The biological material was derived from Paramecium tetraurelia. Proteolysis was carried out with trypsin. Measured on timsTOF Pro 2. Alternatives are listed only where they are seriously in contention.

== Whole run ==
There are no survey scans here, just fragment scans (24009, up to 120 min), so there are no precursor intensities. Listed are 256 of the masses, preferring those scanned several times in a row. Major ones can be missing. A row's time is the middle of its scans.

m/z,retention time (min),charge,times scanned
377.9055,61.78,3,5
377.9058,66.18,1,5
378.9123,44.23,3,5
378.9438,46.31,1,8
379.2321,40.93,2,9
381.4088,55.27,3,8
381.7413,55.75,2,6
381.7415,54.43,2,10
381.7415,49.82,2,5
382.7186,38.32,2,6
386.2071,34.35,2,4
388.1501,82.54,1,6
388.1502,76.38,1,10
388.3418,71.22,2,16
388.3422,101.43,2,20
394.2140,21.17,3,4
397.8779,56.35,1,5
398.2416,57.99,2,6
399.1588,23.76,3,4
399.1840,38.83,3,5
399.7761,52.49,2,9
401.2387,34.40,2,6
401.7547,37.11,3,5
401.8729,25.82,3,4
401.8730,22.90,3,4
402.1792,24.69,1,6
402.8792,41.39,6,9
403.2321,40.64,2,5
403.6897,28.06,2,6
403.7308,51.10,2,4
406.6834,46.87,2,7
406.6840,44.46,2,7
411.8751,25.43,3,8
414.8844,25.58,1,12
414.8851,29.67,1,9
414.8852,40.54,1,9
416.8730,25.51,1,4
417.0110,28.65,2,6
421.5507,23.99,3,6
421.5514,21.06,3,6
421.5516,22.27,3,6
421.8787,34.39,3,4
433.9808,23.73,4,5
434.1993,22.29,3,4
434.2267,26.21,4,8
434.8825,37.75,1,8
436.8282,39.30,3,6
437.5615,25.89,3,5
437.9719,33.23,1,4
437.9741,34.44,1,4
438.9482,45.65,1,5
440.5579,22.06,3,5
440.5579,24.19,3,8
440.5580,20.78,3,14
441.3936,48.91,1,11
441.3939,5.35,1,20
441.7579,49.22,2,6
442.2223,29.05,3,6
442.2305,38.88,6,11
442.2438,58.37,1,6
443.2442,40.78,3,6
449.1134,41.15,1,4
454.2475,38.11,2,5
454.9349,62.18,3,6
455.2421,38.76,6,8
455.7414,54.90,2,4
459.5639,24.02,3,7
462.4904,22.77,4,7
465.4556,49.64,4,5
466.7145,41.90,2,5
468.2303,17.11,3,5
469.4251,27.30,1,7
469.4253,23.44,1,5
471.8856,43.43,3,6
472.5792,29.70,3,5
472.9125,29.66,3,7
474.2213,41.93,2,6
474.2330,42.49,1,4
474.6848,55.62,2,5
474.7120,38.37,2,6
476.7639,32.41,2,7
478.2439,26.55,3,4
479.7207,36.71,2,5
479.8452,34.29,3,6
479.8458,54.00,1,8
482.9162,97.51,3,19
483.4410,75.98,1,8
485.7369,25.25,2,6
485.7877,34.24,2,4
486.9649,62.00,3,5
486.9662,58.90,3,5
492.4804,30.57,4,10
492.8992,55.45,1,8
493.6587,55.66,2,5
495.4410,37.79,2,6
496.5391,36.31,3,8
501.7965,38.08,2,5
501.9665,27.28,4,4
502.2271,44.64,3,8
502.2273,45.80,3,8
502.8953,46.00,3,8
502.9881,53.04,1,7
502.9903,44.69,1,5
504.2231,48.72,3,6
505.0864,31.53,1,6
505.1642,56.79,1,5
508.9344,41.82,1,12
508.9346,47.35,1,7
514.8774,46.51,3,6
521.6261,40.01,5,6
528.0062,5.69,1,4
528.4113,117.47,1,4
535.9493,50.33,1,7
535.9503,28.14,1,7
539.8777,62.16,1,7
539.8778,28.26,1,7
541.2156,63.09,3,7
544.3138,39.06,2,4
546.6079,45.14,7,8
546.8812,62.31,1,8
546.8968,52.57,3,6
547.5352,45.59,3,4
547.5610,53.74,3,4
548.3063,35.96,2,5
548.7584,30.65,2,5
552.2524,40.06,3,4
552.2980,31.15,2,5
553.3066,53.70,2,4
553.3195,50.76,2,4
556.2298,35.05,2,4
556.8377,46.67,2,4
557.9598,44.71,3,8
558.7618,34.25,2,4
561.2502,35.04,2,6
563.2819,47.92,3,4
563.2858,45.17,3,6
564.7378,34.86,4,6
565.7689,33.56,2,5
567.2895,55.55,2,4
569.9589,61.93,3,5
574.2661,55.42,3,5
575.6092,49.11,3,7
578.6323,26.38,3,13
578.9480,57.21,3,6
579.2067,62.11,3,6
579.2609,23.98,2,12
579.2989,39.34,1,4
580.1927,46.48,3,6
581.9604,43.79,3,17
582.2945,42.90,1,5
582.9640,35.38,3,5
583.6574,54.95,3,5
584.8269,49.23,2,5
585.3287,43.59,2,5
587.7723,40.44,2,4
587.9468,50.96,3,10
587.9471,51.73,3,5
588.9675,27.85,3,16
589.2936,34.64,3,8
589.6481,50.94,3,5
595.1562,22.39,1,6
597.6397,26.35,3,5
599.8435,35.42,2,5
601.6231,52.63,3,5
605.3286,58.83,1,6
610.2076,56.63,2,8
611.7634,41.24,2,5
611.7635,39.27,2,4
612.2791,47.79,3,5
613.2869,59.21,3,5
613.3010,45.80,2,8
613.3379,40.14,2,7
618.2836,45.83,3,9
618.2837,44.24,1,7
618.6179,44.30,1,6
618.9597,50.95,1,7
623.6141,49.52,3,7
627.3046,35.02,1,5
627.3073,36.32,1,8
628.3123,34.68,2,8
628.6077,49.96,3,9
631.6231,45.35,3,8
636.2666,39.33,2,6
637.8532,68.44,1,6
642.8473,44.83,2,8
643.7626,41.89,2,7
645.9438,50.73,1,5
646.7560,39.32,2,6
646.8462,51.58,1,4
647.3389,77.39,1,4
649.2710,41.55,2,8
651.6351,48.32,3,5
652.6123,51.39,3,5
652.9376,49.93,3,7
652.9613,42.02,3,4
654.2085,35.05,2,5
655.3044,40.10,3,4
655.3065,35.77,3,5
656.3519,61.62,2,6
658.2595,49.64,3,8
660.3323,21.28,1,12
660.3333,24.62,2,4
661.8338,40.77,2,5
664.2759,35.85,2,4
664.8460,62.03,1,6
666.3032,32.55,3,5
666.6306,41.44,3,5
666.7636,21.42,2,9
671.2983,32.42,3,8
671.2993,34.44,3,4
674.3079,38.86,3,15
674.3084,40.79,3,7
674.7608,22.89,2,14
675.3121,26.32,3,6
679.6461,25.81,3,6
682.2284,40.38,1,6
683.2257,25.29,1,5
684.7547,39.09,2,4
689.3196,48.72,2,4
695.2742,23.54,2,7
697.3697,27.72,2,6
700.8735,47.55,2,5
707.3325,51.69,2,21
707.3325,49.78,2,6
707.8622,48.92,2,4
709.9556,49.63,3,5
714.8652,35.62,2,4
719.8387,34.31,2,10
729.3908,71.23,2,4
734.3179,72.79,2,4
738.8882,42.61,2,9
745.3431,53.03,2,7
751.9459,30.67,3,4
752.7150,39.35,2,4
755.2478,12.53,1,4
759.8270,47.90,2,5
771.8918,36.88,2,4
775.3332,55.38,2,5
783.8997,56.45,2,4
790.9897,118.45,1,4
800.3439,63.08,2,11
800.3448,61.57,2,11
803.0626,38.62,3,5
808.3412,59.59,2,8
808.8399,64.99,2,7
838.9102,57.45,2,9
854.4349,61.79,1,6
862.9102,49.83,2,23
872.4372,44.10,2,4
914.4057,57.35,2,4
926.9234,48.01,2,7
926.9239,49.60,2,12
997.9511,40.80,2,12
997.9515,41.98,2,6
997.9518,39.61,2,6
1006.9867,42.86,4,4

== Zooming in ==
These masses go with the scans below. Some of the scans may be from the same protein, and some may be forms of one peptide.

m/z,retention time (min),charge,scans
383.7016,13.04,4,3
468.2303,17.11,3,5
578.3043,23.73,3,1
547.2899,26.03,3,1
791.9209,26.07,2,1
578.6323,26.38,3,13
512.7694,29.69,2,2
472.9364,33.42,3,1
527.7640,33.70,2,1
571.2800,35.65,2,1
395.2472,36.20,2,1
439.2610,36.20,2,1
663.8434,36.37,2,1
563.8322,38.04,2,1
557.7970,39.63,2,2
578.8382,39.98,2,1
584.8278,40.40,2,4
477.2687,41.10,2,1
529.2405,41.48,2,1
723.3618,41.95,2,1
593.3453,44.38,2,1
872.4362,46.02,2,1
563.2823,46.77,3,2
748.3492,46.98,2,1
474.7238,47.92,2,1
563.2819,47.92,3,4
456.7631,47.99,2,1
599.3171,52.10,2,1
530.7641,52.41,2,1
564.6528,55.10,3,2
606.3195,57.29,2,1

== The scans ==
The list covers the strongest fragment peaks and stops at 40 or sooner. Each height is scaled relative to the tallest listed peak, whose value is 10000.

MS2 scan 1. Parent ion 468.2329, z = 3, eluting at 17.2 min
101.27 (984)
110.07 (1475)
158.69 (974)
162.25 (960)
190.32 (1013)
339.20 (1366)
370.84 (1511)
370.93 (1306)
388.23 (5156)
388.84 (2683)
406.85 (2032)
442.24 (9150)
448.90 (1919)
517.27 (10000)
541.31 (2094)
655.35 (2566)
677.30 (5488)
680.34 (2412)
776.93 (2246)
Marked peaks: y3 = 388.23 | b4 = 442.24 | y4 = 517.27 | b5 = 541.31 | b6 = 655.35 | y5 = 677.30
Candidate: RAVDVNAC[Carbamidomethyl]EVNR 99%
Source protein: Coronin (GSPATT00002623001, A0DQA6)

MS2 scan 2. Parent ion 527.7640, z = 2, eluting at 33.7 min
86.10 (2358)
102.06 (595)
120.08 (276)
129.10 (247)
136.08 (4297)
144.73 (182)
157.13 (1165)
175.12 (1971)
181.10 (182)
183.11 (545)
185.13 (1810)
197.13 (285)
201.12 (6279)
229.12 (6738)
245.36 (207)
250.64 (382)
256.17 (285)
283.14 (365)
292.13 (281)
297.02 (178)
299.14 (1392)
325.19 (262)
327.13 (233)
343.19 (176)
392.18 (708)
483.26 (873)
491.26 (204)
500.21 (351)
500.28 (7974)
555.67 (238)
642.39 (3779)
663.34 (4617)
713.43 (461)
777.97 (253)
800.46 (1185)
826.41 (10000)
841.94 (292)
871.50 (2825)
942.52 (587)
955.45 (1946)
Marked peaks: E immonium = 102.06 | Y immonium = 136.08 | y1 = 175.12 | int. PV = 197.13 | a2 = 201.12 | b2 = 229.12 | y4²⁺ = 250.64 | int. YY-CO = 299.14 | int. YY = 327.13 | b3 = 392.18 | y4-NH3 = 483.26 | y4 = 500.28 | y5 = 663.34 | y6 = 826.41 | y7 = 955.45
Candidate: VEYYPVER 99%
Source protein: Chromosome undetermined scaffold_82, whole genome shotgun sequence (EPI18, Q3SDE9)

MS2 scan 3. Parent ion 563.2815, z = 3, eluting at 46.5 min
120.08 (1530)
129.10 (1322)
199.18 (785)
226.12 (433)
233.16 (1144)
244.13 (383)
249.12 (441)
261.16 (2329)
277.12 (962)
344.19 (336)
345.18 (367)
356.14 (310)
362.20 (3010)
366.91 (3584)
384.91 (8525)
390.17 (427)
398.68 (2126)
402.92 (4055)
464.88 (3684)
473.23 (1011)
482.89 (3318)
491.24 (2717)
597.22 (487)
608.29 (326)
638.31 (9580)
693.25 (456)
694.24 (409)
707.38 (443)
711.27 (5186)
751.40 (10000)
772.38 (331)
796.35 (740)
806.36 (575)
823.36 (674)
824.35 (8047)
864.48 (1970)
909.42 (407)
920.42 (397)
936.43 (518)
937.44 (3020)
Marked peaks: F immonium = 120.08 | y1-H2O = 129.10 | y2-NH3 = 244.13 | int. FE-CO = 249.12 | y2 = 261.16 | int. FE = 277.12 | y3-H2O = 344.19 | y3-NH3 = 345.18 | b6²⁺ = 356.14 | y3 = 362.20 | y4-H2O = 473.23 | y4 = 491.24 | b5 = 597.22 | y5 = 638.31 | b6-H2O = 693.25 | b6-NH3 = 694.24 | b6 = 711.27 | y6 = 751.40 | b7 = 824.35 | y7 = 864.48 | b8-NH3 = 920.42 | b8 = 937.44
Candidate: SQEHN[Deamidated]NLLIFETNK 45%; alternatively SQ[Deamidated]EHNNLLIFETNK 40%; alternatively SQEHNN[Deamidated]LLIFETNK 5%
The site of the modification is ambiguous.
Source protein: Uncharacterized protein (GSPATT00001876001, A0D718)

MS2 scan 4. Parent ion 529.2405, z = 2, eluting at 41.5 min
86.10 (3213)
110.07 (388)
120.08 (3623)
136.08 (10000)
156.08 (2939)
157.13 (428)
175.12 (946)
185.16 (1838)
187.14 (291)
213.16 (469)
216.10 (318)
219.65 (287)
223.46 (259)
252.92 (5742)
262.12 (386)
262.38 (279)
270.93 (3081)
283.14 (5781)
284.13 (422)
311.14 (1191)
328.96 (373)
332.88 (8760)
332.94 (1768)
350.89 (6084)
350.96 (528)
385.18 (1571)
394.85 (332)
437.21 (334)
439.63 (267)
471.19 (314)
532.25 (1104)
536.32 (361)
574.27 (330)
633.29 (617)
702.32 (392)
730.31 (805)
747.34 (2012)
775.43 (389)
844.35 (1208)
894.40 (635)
Marked peaks: H immonium = 110.07 | F immonium = 120.08 | Y immonium = 136.08 | y1 = 156.08 | int. NT = 216.10 | int. FN = 262.12 | a2 = 283.14 | y3 = 284.13 | b2 = 311.14 | y4 = 385.18 | y5 = 532.25 | y6 = 633.29 | y7-NH3 = 730.31 | y7 = 747.34 | y8 = 894.40
Candidate: YFNTFTGAH 99%
Source protein: 60S ribosomal protein L37a (GSPATT00022135001, A0E0Z9)

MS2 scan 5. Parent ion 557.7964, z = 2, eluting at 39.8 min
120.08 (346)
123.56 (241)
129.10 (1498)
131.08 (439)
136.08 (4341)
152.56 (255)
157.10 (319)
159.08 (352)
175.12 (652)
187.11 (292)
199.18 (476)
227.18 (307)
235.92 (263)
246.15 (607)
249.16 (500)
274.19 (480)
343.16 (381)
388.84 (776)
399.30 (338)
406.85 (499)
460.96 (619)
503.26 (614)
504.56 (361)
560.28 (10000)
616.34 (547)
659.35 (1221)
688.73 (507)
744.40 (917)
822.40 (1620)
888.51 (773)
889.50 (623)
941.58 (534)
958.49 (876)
Marked peaks: a2 = 129.10 | b2 = 157.10 | y1 = 175.12 | y2 = 274.19 | y5 = 616.34 | y6 = 744.40 | y8 = 958.49
Candidate: GVDVQNLDVR 98%
Source protein: ER membrane protein complex subunit 3 (GSPATT00004849001, A0BIV9)

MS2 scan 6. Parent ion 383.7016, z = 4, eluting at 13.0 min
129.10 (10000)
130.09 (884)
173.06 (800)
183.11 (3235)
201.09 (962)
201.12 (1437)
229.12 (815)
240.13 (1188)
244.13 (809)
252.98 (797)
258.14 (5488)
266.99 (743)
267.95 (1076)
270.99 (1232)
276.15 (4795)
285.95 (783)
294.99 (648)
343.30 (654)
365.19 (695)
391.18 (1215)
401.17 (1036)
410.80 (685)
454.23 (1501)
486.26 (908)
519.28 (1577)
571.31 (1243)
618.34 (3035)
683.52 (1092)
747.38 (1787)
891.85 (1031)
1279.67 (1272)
Marked peaks: y1-H2O = 129.10 | y1-NH3 = 130.09 | int. AE = 201.09 | int. EV-CO = 201.12 | int. EV = 229.12 | int. KD = 244.13 | y2-H2O = 258.14 | y2 = 276.15 | y6-H2O²⁺ = 365.19 | y3 = 391.18 | b4 = 486.26 | y4 = 519.28 | b10²⁺ = 571.31 | y5 = 618.34 | y6 = 747.38
Candidate: LKEDAEVEVKDEK 99%
Source protein: 60S ribosomal protein L37a (GSPATT00022135001, A0E0Z9)

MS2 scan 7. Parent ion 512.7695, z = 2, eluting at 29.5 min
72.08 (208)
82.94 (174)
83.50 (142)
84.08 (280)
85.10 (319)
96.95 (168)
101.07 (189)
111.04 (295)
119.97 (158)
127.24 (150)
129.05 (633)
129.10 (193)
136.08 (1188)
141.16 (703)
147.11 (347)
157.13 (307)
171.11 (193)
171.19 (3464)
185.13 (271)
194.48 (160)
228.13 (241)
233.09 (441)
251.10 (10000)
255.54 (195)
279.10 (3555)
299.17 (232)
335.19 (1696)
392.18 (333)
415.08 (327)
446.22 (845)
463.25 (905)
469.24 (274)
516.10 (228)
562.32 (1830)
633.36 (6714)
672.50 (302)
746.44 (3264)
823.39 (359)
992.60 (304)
Marked peaks: V immonium = 72.08 | K-NH3 immonium = 84.08 | Q immonium = 101.07 | y1-H2O = 129.10 | Y immonium = 136.08 | y1 = 147.11 | int. IA-CO = 157.13 | int. AV = 171.11 | int. IA = 185.13 | int. VQ = 228.13 | a2 = 251.10 | b2 = 279.10 | int. AVQ = 299.17 | y3 = 335.19 | b3 = 392.18 | y4-NH3 = 446.22 | y4 = 463.25 | y5 = 562.32 | y6 = 633.36 | y7 = 746.44
Candidate: DYIAVQTSK 99%
Source protein: Chromosome undetermined scaffold_171, whole genome shotgun sequence (GSPATT00019317001, A0CEI7)

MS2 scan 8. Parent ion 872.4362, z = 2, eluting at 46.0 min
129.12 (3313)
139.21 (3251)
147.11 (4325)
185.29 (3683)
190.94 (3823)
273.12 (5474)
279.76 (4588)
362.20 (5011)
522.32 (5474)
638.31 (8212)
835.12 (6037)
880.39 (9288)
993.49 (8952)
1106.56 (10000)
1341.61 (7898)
Marked peaks: y1 = 147.11 | b2 = 273.12 | y3 = 362.20 | y5 = 638.31 | b7 = 880.39 | b8 = 993.49 | b9 = 1106.56
Candidate: [Carbamidomethyl]-SQEHNNLLIFETNK 20%; alternatively SQEH[Carbamidomethyl]NNLLIFETNK 10%; alternatively SQE[Carbamidomethyl]HNNLLIFETNK 5%
The site of the modification is ambiguous.
Source protein: Uncharacterized protein (GSPATT00001876001, A0D718), if the peptide is right

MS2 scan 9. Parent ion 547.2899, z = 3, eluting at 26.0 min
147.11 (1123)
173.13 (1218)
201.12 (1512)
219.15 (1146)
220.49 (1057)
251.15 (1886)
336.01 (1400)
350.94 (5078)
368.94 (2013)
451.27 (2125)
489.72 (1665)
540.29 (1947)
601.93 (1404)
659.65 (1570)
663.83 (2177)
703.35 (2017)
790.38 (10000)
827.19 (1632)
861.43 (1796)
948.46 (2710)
Marked peaks: y1 = 147.11 | a2 = 173.13 | b2 = 201.12 | int. LH = 251.15 | b4 = 451.27 | y4 = 540.29 | y11²⁺ = 663.83 | y5 = 703.35 | y6 = 790.38 | y7 = 861.43 | y8 = 948.46
Candidate: LSLHIQSASYAH[Carbamidomethyl]QK 70%
Source protein: Uncharacterized protein (GSPATT00001876001, A0D718), if the peptide is right

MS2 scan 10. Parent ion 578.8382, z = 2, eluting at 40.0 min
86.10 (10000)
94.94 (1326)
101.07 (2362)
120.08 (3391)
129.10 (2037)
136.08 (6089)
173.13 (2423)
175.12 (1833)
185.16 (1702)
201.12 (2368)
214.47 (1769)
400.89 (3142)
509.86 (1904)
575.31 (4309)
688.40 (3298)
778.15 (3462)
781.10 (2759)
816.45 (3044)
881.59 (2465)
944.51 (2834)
Marked peaks: L/I immonium = 86.10 | Q immonium = 101.07 | int. IS-CO = 173.13 | y1 = 175.12 | a2 = 185.16 | int. IS = 201.12 | y5 = 575.31 | y6 = 688.40 | y7 = 816.45 | y8 = 944.51
Candidate: IVQQISALER 99%
Source protein: a variant or close relative of Uncharacterized protein (GSPATT00033880001, A0C0T7)

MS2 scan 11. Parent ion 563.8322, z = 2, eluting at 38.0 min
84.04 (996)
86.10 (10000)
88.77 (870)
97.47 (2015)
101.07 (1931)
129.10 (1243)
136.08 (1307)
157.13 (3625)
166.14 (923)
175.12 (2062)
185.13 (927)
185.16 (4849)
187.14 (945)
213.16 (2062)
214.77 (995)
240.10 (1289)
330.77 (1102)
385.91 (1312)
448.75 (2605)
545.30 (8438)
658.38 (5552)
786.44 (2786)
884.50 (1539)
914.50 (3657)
Marked peaks: E-H2O immonium = 84.04 | L/I immonium = 86.10 | Q immonium = 101.07 | int. AL-CO = 157.13 | y1 = 175.12 | int. AL = 185.13 | a2 = 185.16 | b2 = 213.16 | y8-H2O²⁺ = 448.75 | y5 = 545.30 | y6 = 658.38 | y7 = 786.44 | y8 = 914.50
Candidate: IVQQIGALER 99%
Source protein: Uncharacterized protein (GSPATT00033880001, A0C0T7)

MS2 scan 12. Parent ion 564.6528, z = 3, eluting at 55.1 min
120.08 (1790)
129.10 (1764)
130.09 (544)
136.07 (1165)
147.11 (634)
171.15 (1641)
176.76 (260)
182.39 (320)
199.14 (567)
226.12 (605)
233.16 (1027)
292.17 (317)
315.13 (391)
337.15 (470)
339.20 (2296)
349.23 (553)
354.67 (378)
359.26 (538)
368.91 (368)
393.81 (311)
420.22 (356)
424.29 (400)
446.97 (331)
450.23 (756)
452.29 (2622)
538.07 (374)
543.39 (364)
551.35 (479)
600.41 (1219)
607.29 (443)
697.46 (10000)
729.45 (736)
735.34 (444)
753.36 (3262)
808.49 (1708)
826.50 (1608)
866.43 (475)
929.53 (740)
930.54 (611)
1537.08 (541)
Marked peaks: F immonium = 120.08 | y1-H2O = 129.10 | y1-NH3 = 130.09 | Y immonium = 136.07 | y1 = 147.11 | int. PGA = 226.12 | b2 = 292.17 | int. EGQ = 315.13 | int. PGAL = 339.20 | y7²⁺ = 349.23 | y3 = 359.26 | int. PGALI = 452.29 | y5 = 543.39 | int. PGALIV = 551.35 | y6 = 600.41 | y7 = 697.46 | b6-H2O = 735.34 | b6 = 753.36 | y8-H2O = 808.49 | y8 = 826.50
Candidate: YKEGQFIEPGALIVK 99%
Source protein: Uncharacterized protein (GSPATT00001876001, A0D718)

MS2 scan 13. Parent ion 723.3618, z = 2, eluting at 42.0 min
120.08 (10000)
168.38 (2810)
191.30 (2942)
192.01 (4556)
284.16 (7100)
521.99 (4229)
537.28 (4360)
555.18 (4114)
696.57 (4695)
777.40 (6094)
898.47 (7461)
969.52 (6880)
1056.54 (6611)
Marked peaks: F immonium = 120.08 | y4 = 537.28 | y7 = 898.47 | y8 = 969.52 | y9 = 1056.54
Candidate: FQNSAVVYYAQR 90%
Source protein: Uncharacterized protein (GSPATT00030331001, A0BMC8)

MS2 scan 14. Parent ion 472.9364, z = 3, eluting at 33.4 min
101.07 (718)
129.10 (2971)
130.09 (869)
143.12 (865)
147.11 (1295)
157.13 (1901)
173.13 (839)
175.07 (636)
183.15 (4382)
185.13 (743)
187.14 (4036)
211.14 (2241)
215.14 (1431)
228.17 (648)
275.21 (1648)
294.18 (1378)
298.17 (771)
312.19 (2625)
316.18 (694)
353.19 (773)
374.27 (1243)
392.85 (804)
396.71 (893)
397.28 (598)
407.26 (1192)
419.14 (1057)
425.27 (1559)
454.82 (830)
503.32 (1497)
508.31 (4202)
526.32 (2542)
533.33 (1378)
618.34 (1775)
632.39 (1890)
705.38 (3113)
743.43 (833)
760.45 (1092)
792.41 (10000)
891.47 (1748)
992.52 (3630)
Marked peaks: y1-H2O = 129.10 | y1-NH3 = 130.09 | y1 = 147.11 | int. SS = 175.07 | a2 = 183.15 | int. IT-CO = 187.14 | b2 = 211.14 | int. IT = 215.14 | int. VK = 228.17 | y2 = 275.21 | b3-H2O = 294.18 | int. TIT-H2O = 298.17 | b3 = 312.19 | int. TIT = 316.18 | y6²⁺ = 353.19 | y3 = 374.27 | y7²⁺ = 396.71 | b4-H2O = 407.26 | int. SSDE = 419.14 | b4 = 425.27 | y4 = 503.32 | b5-H2O = 508.31 | b5 = 526.32 | y5 = 618.34 | y6 = 705.38 | y7 = 792.41 | y8 = 891.47 | y9 = 992.52
Candidate: PITITVSSDEVKK 99%
Source protein: Uncharacterized protein (GSPATT00001876001, A0D718)

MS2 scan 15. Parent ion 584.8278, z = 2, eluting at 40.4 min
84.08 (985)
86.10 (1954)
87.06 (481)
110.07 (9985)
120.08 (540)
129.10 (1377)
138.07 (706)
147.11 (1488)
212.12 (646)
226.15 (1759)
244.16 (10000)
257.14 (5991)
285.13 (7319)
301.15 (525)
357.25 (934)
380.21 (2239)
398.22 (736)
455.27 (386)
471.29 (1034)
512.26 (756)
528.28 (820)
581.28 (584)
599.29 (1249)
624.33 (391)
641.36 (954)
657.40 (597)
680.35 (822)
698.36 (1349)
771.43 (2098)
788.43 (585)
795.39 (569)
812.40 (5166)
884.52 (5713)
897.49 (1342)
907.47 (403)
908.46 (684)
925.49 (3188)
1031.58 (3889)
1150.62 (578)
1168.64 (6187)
Marked peaks: K-NH3 immonium = 84.08 | L/I immonium = 86.10 | N immonium = 87.06 | H immonium = 110.07 | F immonium = 120.08 | y1-H2O = 129.10 | y1 = 147.11 | y2-H2O = 226.15 | y2 = 244.16 | a2 = 257.14 | b2 = 285.13 | int. NSV = 301.15 | y3 = 357.25 | b3-H2O = 380.21 | b3 = 398.22 | y4 = 471.29 | b4 = 512.26 | b5-H2O = 581.28 | b5 = 599.29 | y6 = 657.40 | b6-H2O = 680.35 | b6 = 698.36 | y7 = 771.43 | b7 = 812.40 | y8 = 884.52 | a8 = 897.49 | b8-H2O = 907.47 | b8-NH3 = 908.46 | b8 = 925.49 | y9 = 1031.58 | precursor = 1168.64
Candidate: HFLNSVNLPK 99%
Source protein: Uncharacterized protein (GSPATT00001876001, A0D718)

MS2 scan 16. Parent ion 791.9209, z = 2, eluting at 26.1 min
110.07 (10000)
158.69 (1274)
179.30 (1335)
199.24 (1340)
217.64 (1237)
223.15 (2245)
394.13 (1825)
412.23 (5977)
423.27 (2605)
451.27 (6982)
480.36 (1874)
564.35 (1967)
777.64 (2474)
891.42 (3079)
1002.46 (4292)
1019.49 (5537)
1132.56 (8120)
Marked peaks: H immonium = 110.07 | y3 = 412.23 | a4 = 423.27 | b4 = 451.27 | b5 = 564.35 | y9-NH3 = 1002.46 | y9 = 1019.49 | y10 = 1132.56
Candidate: LSLHIQSASYAHQK 90%
Source protein: Uncharacterized protein (GSPATT00001876001, A0D718)

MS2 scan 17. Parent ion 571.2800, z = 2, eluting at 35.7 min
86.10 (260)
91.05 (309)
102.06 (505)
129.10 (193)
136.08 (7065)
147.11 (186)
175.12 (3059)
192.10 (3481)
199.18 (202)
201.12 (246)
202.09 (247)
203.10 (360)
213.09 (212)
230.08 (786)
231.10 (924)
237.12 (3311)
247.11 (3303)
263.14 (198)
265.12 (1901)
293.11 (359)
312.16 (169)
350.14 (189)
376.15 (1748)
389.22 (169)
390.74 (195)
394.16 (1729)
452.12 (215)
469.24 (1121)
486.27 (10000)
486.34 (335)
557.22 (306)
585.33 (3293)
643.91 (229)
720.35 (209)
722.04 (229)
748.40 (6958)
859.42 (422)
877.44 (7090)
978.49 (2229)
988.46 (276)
Marked peaks: E immonium = 102.06 | Y immonium = 136.08 | y1 = 175.12 | int. TE-CO = 203.10 | int. TE-H2O = 213.09 | int. TE = 231.10 | a2 = 237.12 | b2-H2O = 247.11 | int. YV = 263.14 | b2 = 265.12 | int. EY = 293.11 | int. PVD = 312.16 | b3-H2O = 376.15 | y3 = 389.22 | b3 = 394.16 | y4-NH3 = 469.24 | y4 = 486.27 | b4 = 557.22 | y5 = 585.33 | y6 = 748.40 | y7-H2O = 859.42 | y7 = 877.44 | y8 = 978.49
Candidate: YTEYVPVDR 99%
Source protein: a variant or close relative of Chromosome undetermined scaffold_82, whole genome shotgun sequence (EPI18, Q3SDE9)

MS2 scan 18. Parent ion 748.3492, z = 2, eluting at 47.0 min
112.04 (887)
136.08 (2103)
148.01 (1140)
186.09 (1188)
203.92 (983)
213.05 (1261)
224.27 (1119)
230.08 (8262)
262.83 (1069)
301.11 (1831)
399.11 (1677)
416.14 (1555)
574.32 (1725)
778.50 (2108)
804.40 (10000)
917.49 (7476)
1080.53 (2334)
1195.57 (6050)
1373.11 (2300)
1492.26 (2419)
Marked peaks: Y immonium = 136.08 | int. NA = 186.09 | b2-NH3 = 213.05 | b2 = 230.08 | b3 = 301.11 | b4-NH3 = 399.11 | b4 = 416.14 | y5 = 574.32 | y7 = 804.40 | y8 = 917.49 | y10 = 1195.57
Candidate: DNADYLTEEGQLK 99%
Source protein: Uncharacterized protein (GSPATT00038044001, A0CFN7)

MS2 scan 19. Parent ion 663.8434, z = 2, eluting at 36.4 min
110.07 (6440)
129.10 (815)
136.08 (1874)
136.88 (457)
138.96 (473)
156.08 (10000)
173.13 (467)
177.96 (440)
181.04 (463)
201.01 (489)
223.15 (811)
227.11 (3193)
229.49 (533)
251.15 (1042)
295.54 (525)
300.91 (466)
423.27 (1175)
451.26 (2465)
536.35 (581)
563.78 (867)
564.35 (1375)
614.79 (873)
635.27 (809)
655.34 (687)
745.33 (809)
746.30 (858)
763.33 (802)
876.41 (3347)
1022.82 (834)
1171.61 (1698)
Relative to scan 16, this peptide measures about 256.15 Da lighter. The peaks in common include scan 16's b4 and b5. Shifted by that mass: scan 16's y3 to 156.08 (y1 here), y9 to 763.33 (y7 here), y10 to 876.41 (y8 here).
Marked peaks: H immonium = 110.07 | Y immonium = 136.08 | y1 = 156.08 | a2 = 173.13 | int. LH-CO = 223.15 | y2 = 227.11 | int. LH = 251.15 | a4 = 423.27 | b4 = 451.26 | a5 = 536.35 | y10²⁺ = 563.78 | b5 = 564.35 | y6 = 635.27 | y7-H2O = 745.33 | y7-NH3 = 746.30 | y7 = 763.33 | y8 = 876.41 | b11 = 1171.61
Candidate: LSLHIQSASYAH 99%
Source protein: Uncharacterized protein (GSPATT00001876001, A0D718)

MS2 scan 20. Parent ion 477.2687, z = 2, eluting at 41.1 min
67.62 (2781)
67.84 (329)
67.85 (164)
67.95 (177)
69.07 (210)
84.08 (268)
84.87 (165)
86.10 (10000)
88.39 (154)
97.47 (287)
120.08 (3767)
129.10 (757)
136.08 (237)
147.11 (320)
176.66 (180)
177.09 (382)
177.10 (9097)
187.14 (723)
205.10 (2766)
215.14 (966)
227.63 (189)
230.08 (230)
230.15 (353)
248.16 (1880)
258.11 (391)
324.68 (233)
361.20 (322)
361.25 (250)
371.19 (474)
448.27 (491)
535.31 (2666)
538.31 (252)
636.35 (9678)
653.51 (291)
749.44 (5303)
Marked peaks: K-NH3 immonium = 84.08 | L/I immonium = 86.10 | F immonium = 120.08 | y1-H2O = 129.10 | y1 = 147.11 | a2 = 177.10 | int. IT-CO = 187.14 | b2 = 205.10 | int. IT = 215.14 | y2-H2O = 230.15 | y2 = 248.16 | y3 = 361.25 | y4 = 448.27 | y5 = 535.31 | y6 = 636.35 | y7 = 749.44
Candidate: GFITSSLTK 99%
Source protein: 60S ribosomal protein L36 (GSPATT00009445001, A0CQN0)

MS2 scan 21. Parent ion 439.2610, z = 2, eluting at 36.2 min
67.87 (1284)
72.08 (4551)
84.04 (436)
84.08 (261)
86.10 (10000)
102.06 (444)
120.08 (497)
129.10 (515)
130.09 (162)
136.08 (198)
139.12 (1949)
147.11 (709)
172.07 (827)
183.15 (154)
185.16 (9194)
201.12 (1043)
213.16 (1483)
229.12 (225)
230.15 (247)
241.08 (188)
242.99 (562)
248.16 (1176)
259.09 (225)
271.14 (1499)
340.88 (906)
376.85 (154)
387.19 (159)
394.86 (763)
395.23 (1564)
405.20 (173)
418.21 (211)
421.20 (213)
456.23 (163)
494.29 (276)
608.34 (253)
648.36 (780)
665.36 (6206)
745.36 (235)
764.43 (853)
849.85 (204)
Marked peaks: V immonium = 72.08 | K-NH3 immonium = 84.08 | L/I immonium = 86.10 | F immonium = 120.08 | y1-H2O = 129.10 | y1-NH3 = 130.09 | y1 = 147.11 | int. GN = 172.07 | a2 = 185.16 | b2 = 213.16 | y2-H2O = 230.15 | y2 = 248.16 | int. VGN = 271.14 | y3 = 395.23 | int. GNVF = 418.21 | y4 = 494.29 | y5 = 608.34 | y6 = 665.36 | y7 = 764.43
Candidate: LVGNVFTK 99%
Source protein: Ribosomal protein (GSPATT00038894001, A0CRX7)

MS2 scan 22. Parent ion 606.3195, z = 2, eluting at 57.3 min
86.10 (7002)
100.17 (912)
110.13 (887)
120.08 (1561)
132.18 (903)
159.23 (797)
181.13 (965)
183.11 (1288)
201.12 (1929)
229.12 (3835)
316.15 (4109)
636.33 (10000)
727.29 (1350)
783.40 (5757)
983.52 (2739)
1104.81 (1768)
Marked peaks: L/I immonium = 86.10 | F immonium = 120.08 | a2 = 201.12 | b2 = 229.12 | b3 = 316.15 | y6 = 636.33 | y7 = 783.40 | y9 = 983.52
Candidate: LDSLFPGYATK 90%
Source protein: Fungal lipase-type domain-containing protein (GSPATT00021619001, A0DZI5)

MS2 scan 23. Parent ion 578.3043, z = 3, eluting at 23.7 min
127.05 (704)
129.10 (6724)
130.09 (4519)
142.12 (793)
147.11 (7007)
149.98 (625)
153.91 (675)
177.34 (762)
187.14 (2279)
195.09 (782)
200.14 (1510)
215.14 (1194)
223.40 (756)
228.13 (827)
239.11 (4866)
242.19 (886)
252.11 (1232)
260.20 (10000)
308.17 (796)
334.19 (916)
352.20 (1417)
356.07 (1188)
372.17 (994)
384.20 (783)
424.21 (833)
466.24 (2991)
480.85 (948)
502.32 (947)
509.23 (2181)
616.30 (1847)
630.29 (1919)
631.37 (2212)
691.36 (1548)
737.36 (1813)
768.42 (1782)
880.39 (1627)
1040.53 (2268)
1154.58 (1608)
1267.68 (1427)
Marked peaks: y1-H2O = 129.10 | y1-NH3 = 130.09 | y1 = 147.11 | a2 = 187.14 | int. NI-CO = 200.14 | b2 = 215.14 | int. NI = 228.13 | int. TH = 239.11 | y2-H2O = 242.19 | int. HN = 252.11 | y2 = 260.20 | b3-H2O = 334.19 | b3 = 352.20 | int. ELE = 372.17 | b8-NH3²⁺ = 424.21 | b4 = 466.24 | y4 = 502.32 | int. HELE = 509.23 | b11²⁺ = 616.30 | y5 = 631.37 | y12²⁺ = 691.36 | b13²⁺ = 737.36 | y6 = 768.42 | y9 = 1040.53 | y10 = 1154.58 | y11 = 1267.68
Candidate: ITHNINGNTHELEIK 99%
Source protein: Uncharacterized protein (GSPATT00001876001, A0D718)

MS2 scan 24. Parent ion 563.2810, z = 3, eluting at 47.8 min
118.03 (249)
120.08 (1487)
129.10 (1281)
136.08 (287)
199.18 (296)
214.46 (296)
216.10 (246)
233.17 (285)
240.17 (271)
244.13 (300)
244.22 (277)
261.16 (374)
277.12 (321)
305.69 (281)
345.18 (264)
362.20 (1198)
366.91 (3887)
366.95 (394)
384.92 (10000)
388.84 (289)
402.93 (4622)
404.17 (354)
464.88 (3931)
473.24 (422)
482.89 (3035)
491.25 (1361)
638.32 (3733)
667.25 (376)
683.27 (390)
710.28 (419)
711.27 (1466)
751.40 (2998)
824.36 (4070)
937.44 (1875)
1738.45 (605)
Marked peaks: F immonium = 120.08 | y1-H2O = 129.10 | b2 = 216.10 | y2-NH3 = 244.13 | y2 = 261.16 | y3-NH3 = 345.18 | y3 = 362.20 | b7-NH3²⁺ = 404.17 | y4-H2O = 473.24 | y4 = 491.25 | y5 = 638.32 | a6 = 683.27 | b6 = 711.27 | y6 = 751.40 | b7 = 824.36 | b8 = 937.44
Candidate: SQEHNN[Deamidated]LLIFETNK 55%; alternatively SQEHN[Deamidated]NLLIFETNK 35%
The site of the modification is ambiguous.
Source protein: Uncharacterized protein (GSPATT00001876001, A0D718)

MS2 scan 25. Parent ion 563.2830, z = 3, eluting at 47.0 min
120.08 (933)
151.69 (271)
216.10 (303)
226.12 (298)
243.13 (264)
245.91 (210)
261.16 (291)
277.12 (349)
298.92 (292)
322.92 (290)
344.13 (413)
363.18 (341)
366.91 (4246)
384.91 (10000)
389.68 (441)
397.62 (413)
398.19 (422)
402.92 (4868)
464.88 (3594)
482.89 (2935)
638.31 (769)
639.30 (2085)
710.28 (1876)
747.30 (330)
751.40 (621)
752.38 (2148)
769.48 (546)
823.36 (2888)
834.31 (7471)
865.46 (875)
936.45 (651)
Marked peaks: F immonium = 120.08 | b2 = 216.10 | y3 = 363.18 | y5 = 639.30 | b6 = 710.28 | y6 = 752.38 | b7 = 823.36 | y7 = 865.46 | b8 = 936.45
Candidate: SQEHNNLLIFETN[Deamidated]K 65%
Source protein: Uncharacterized protein (GSPATT00001876001, A0D718), if the peptide is right

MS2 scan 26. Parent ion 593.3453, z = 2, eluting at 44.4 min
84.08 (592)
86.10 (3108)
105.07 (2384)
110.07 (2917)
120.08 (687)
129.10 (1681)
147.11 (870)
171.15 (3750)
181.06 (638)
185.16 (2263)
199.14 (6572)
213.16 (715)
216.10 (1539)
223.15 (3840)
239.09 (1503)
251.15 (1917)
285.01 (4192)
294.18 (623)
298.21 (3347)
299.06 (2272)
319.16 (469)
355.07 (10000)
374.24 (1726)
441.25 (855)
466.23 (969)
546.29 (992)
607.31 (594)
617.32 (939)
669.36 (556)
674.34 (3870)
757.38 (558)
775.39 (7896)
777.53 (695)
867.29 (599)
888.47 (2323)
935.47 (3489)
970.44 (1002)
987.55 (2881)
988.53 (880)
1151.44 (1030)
Marked peaks: K-NH3 immonium = 84.08 | L/I immonium = 86.10 | y1-H2O = 129.10 | y1 = 147.11 | a2 = 171.15 | int. VI-CO = 185.16 | b2 = 199.14 | int. VI = 213.16 | b3 = 298.21 | y4 = 374.24 | y6 = 546.29 | y7 = 617.32 | y8 = 674.34 | y9-H2O = 757.38 | y9 = 775.39 | y10 = 888.47 | y11 = 987.55
Candidate: VVVITGAGN[Deamidated]GLGK 98%
Source protein: Ketoreductase domain-containing protein (GSPATT00022802001, A0E2W3)

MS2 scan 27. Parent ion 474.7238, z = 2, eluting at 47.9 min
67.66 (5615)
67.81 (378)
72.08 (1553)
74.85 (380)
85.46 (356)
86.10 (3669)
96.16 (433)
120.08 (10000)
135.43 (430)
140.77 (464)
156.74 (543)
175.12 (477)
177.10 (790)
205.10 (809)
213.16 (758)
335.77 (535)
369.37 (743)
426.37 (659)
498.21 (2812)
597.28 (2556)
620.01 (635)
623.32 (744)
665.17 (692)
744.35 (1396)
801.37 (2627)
Marked peaks: V immonium = 72.08 | F immonium = 120.08 | y1 = 175.12 | a2 = 177.10 | b2 = 205.10 | y3 = 498.21 | y4 = 597.28 | y5 = 744.35 | y6 = 801.37
Candidate: FGFVC[Carbamidomethyl]YR 99%
Source protein: VWFA domain-containing protein (GSPATT00015403001, A0DBV9)

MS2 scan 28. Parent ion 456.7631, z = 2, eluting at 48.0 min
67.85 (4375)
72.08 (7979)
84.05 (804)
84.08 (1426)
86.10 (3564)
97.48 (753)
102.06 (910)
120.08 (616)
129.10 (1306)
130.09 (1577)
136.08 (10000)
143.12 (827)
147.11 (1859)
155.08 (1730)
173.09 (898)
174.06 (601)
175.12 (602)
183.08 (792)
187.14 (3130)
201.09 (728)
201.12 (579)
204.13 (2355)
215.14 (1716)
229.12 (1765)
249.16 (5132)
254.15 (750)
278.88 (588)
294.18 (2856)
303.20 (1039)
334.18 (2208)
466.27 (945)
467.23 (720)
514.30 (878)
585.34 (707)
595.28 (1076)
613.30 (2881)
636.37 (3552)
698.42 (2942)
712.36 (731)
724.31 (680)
Marked peaks: V immonium = 72.08 | K-NH3 immonium = 84.08 | L/I immonium = 86.10 | y1-H2O = 129.10 | y1-NH3 = 130.09 | Y immonium = 136.08 | y1 = 147.11 | y2 = 204.13 | a2 = 249.16 | y3 = 303.20 | b3 = 334.18 | y4 = 466.27 | y6 = 636.37
Candidate: YLGLYVGK 99%
Source protein: Uncharacterized protein (GSPATT00035785001, A0C788)

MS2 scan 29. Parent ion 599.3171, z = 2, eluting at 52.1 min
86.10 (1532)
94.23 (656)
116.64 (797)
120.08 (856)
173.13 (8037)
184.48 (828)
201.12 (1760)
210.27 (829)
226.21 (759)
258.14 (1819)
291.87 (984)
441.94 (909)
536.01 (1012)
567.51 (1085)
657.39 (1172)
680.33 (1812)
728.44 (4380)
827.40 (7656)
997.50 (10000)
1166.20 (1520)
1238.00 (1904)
Marked peaks: L/I immonium = 86.10 | F immonium = 120.08 | a2 = 173.13 | b2 = 201.12 | b3 = 258.14 | y6 = 680.33 | y7 = 827.40 | y9 = 997.50
Candidate: TVGLFTYGSPR 90%
Source protein: Fungal lipase-type domain-containing protein (GSPATT00021619001, A0DZI5)

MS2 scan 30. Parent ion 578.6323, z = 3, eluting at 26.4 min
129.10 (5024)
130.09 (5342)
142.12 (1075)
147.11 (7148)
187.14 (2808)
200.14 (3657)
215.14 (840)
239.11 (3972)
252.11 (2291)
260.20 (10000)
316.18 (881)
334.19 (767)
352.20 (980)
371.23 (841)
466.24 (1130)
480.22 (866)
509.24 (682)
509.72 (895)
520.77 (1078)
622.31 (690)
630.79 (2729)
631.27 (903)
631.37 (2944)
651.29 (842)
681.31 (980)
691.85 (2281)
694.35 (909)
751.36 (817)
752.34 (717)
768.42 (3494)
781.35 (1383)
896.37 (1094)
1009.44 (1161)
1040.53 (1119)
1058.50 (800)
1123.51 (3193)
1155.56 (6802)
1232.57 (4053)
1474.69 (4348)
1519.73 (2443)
Relative to scan 23, this peptide measures about 0.98 Da heavier. The peaks in common include that scan's b2, b3, b4, y1, y2, y5, y6 and y9. Moved by the same mass, divided by the ion's charge: that scan's y10 to 1155.56, y12²⁺ to 691.85.
Marked peaks: y1-H2O = 129.10 | y1-NH3 = 130.09 | y1 = 147.11 | a2 = 187.14 | b2 = 215.14 | int. TH = 239.11 | int. HN = 252.11 | y2 = 260.20 | b3-H2O = 334.19 | b3 = 352.20 | y3-H2O = 371.23 | b4 = 466.24 | int. HNIN[Deamidated] = 480.22 | int. HELE = 509.24 | y9²⁺ = 520.77 | y5 = 631.37 | y12²⁺ = 691.85 | b6 = 694.35 | b7 = 751.36 | y6 = 768.42 | y9 = 1040.53 | y10 = 1155.56 | b11 = 1232.57 | b13 = 1474.69 | y13 = 1519.73
Candidate: ITHNIN[Deamidated]GNTHELEIK 99%
Source protein: Uncharacterized protein (GSPATT00001876001, A0D718)

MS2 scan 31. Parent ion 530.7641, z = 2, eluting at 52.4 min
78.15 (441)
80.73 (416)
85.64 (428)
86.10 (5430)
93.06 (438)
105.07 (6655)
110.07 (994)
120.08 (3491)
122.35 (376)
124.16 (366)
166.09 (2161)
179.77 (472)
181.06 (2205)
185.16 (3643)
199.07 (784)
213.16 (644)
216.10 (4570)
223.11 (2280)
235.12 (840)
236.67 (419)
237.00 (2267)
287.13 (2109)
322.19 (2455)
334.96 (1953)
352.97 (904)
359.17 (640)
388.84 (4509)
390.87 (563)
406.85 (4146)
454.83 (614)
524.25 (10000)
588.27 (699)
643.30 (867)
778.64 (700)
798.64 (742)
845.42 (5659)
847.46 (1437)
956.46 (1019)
Marked peaks: none
Candidate: unknown

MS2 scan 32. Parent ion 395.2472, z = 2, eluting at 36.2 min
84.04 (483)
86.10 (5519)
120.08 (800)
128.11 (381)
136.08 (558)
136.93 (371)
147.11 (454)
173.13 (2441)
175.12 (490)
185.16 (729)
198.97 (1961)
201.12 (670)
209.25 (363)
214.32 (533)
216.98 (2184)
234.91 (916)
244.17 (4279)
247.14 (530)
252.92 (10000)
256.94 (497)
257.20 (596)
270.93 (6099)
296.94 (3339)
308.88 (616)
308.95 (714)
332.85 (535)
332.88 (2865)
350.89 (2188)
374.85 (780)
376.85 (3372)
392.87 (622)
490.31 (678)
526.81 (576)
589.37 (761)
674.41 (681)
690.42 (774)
Marked peaks: F immonium = 120.08 | y1 = 147.11 | a2 = 173.13 | b2 = 201.12 | y2 = 244.17 | y4 = 490.31 | y5 = 589.37 | y6 = 690.42
Candidate: VTVFVPK 75%
Source protein: Xaa-Pro dipeptidase (GSPATT00009691001, A0CRF9), if the peptide is right

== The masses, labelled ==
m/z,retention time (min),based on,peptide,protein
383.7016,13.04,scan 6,LKEDAEVEVKDEK,60S ribosomal protein L37a (A0E0Z9)
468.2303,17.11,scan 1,RAVDVNAC[Carbamidomethyl]EVNR,Coronin (A0DQA6)
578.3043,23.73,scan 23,ITHNINGNTHELEIK,Uncharacterized protein (A0D718)
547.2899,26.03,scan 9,LSLHIQSASYAH[Carbamidomethyl]QK (uncertain),"Uncharacterized protein (A0D718), if the peptide is right"
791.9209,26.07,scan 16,LSLHIQSASYAHQK,Uncharacterized protein (A0D718)
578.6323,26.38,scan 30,ITHNIN[Deamidated]GNTHELEIK,Uncharacterized protein (A0D718)
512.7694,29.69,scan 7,DYIAVQTSK,"Chromosome undetermined scaffold_171, whole genome shotgun sequence (A0CEI7)"
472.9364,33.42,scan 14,PITITVSSDEVKK,Uncharacterized protein (A0D718)
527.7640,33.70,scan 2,VEYYPVER,EPI18
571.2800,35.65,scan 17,YTEYVPVDR,a variant or close relative of EPI18
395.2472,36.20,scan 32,VTVFVPK (uncertain),"Xaa-Pro dipeptidase (A0CRF9), if the peptide is right"
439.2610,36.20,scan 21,LVGNVFTK,Ribosomal protein (A0CRX7)
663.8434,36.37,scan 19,LSLHIQSASYAH,Uncharacterized protein (A0D718)
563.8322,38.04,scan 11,IVQQIGALER,Uncharacterized protein (A0C0T7)
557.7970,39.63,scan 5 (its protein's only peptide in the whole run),GVDVQNLDVR,ER membrane protein complex subunit 3 (A0BIV9) (rests on one peptide)
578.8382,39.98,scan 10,IVQQISALER,a variant or close relative of Uncharacterized protein (A0C0T7)
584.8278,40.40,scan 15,HFLNSVNLPK,Uncharacterized protein (A0D718)
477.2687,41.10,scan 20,GFITSSLTK,60S ribosomal protein L36 (A0CQN0)
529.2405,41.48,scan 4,YFNTFTGAH,60S ribosomal protein L37a (A0E0Z9)
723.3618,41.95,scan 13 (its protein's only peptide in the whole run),FQNSAVVYYAQR,Uncharacterized protein (A0BMC8) (rests on one peptide)
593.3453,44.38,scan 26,VVVITGAGN[Deamidated]GLGK,Ketoreductase domain-containing protein (A0E2W3)
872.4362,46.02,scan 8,[Carbamidomethyl]-SQEHNNLLIFETNK (only a guess),"Uncharacterized protein (A0D718), if the peptide is right"
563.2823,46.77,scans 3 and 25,SQEHNNLLIFETN[Deamidated]K (uncertain),"Uncharacterized protein (A0D718), if the peptide is right"
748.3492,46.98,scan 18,DNADYLTEEGQLK,Uncharacterized protein (A0CFN7)
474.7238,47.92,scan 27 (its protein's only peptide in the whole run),FGFVC[Carbamidomethyl]YR,VWFA domain-containing protein (A0DBV9) (rests on one peptide)
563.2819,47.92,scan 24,SQEHNN[Deamidated]LLIFETNK (site uncertain),Uncharacterized protein (A0D718)
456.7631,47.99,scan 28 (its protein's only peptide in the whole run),YLGLYVGK,Uncharacterized protein (A0C788) (rests on one peptide)
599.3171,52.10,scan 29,TVGLFTYGSPR,Fungal lipase-type domain-containing protein (A0DZI5)
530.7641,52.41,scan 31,not assigned,-
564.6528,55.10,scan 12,YKEGQFIEPGALIVK,Uncharacterized protein (A0D718)
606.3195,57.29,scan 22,LDSLFPGYATK,Fungal lipase-type domain-containing protein (A0DZI5)

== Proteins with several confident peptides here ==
- Scans 2 and 17: 2 peptides of Chromosome undetermined scaffold_82, whole genome shotgun sequence (EPI18, Q3SDE9) or of its close relatives.
- Scans 3, 12, 14, 15, 16, 19, 23, 24 and 30: 7 peptides of Uncharacterized protein (GSPATT00001876001, A0D718). These scans cover residues 471-480, 495-508, 512-526, 538-551, 573-585 and 649-663 of its 665 residues. Scans 8, 9 and 25 may belong here too.
- Scans 4 and 6: 2 peptides of 60S ribosomal protein L37a (GSPATT00022135001, A0E0Z9). These scans cover residues 37-45 and 89-101 of its 145 residues.
- Scans 10 and 11: 2 peptides of Uncharacterized protein (GSPATT00033880001, A0C0T7) or of its close relatives.
- Scans 22 and 29: 2 peptides of Fungal lipase-type domain-containing protein (GSPATT00021619001, A0DZI5). These scans cover residues 130-140 and 171-181 of its 270 residues.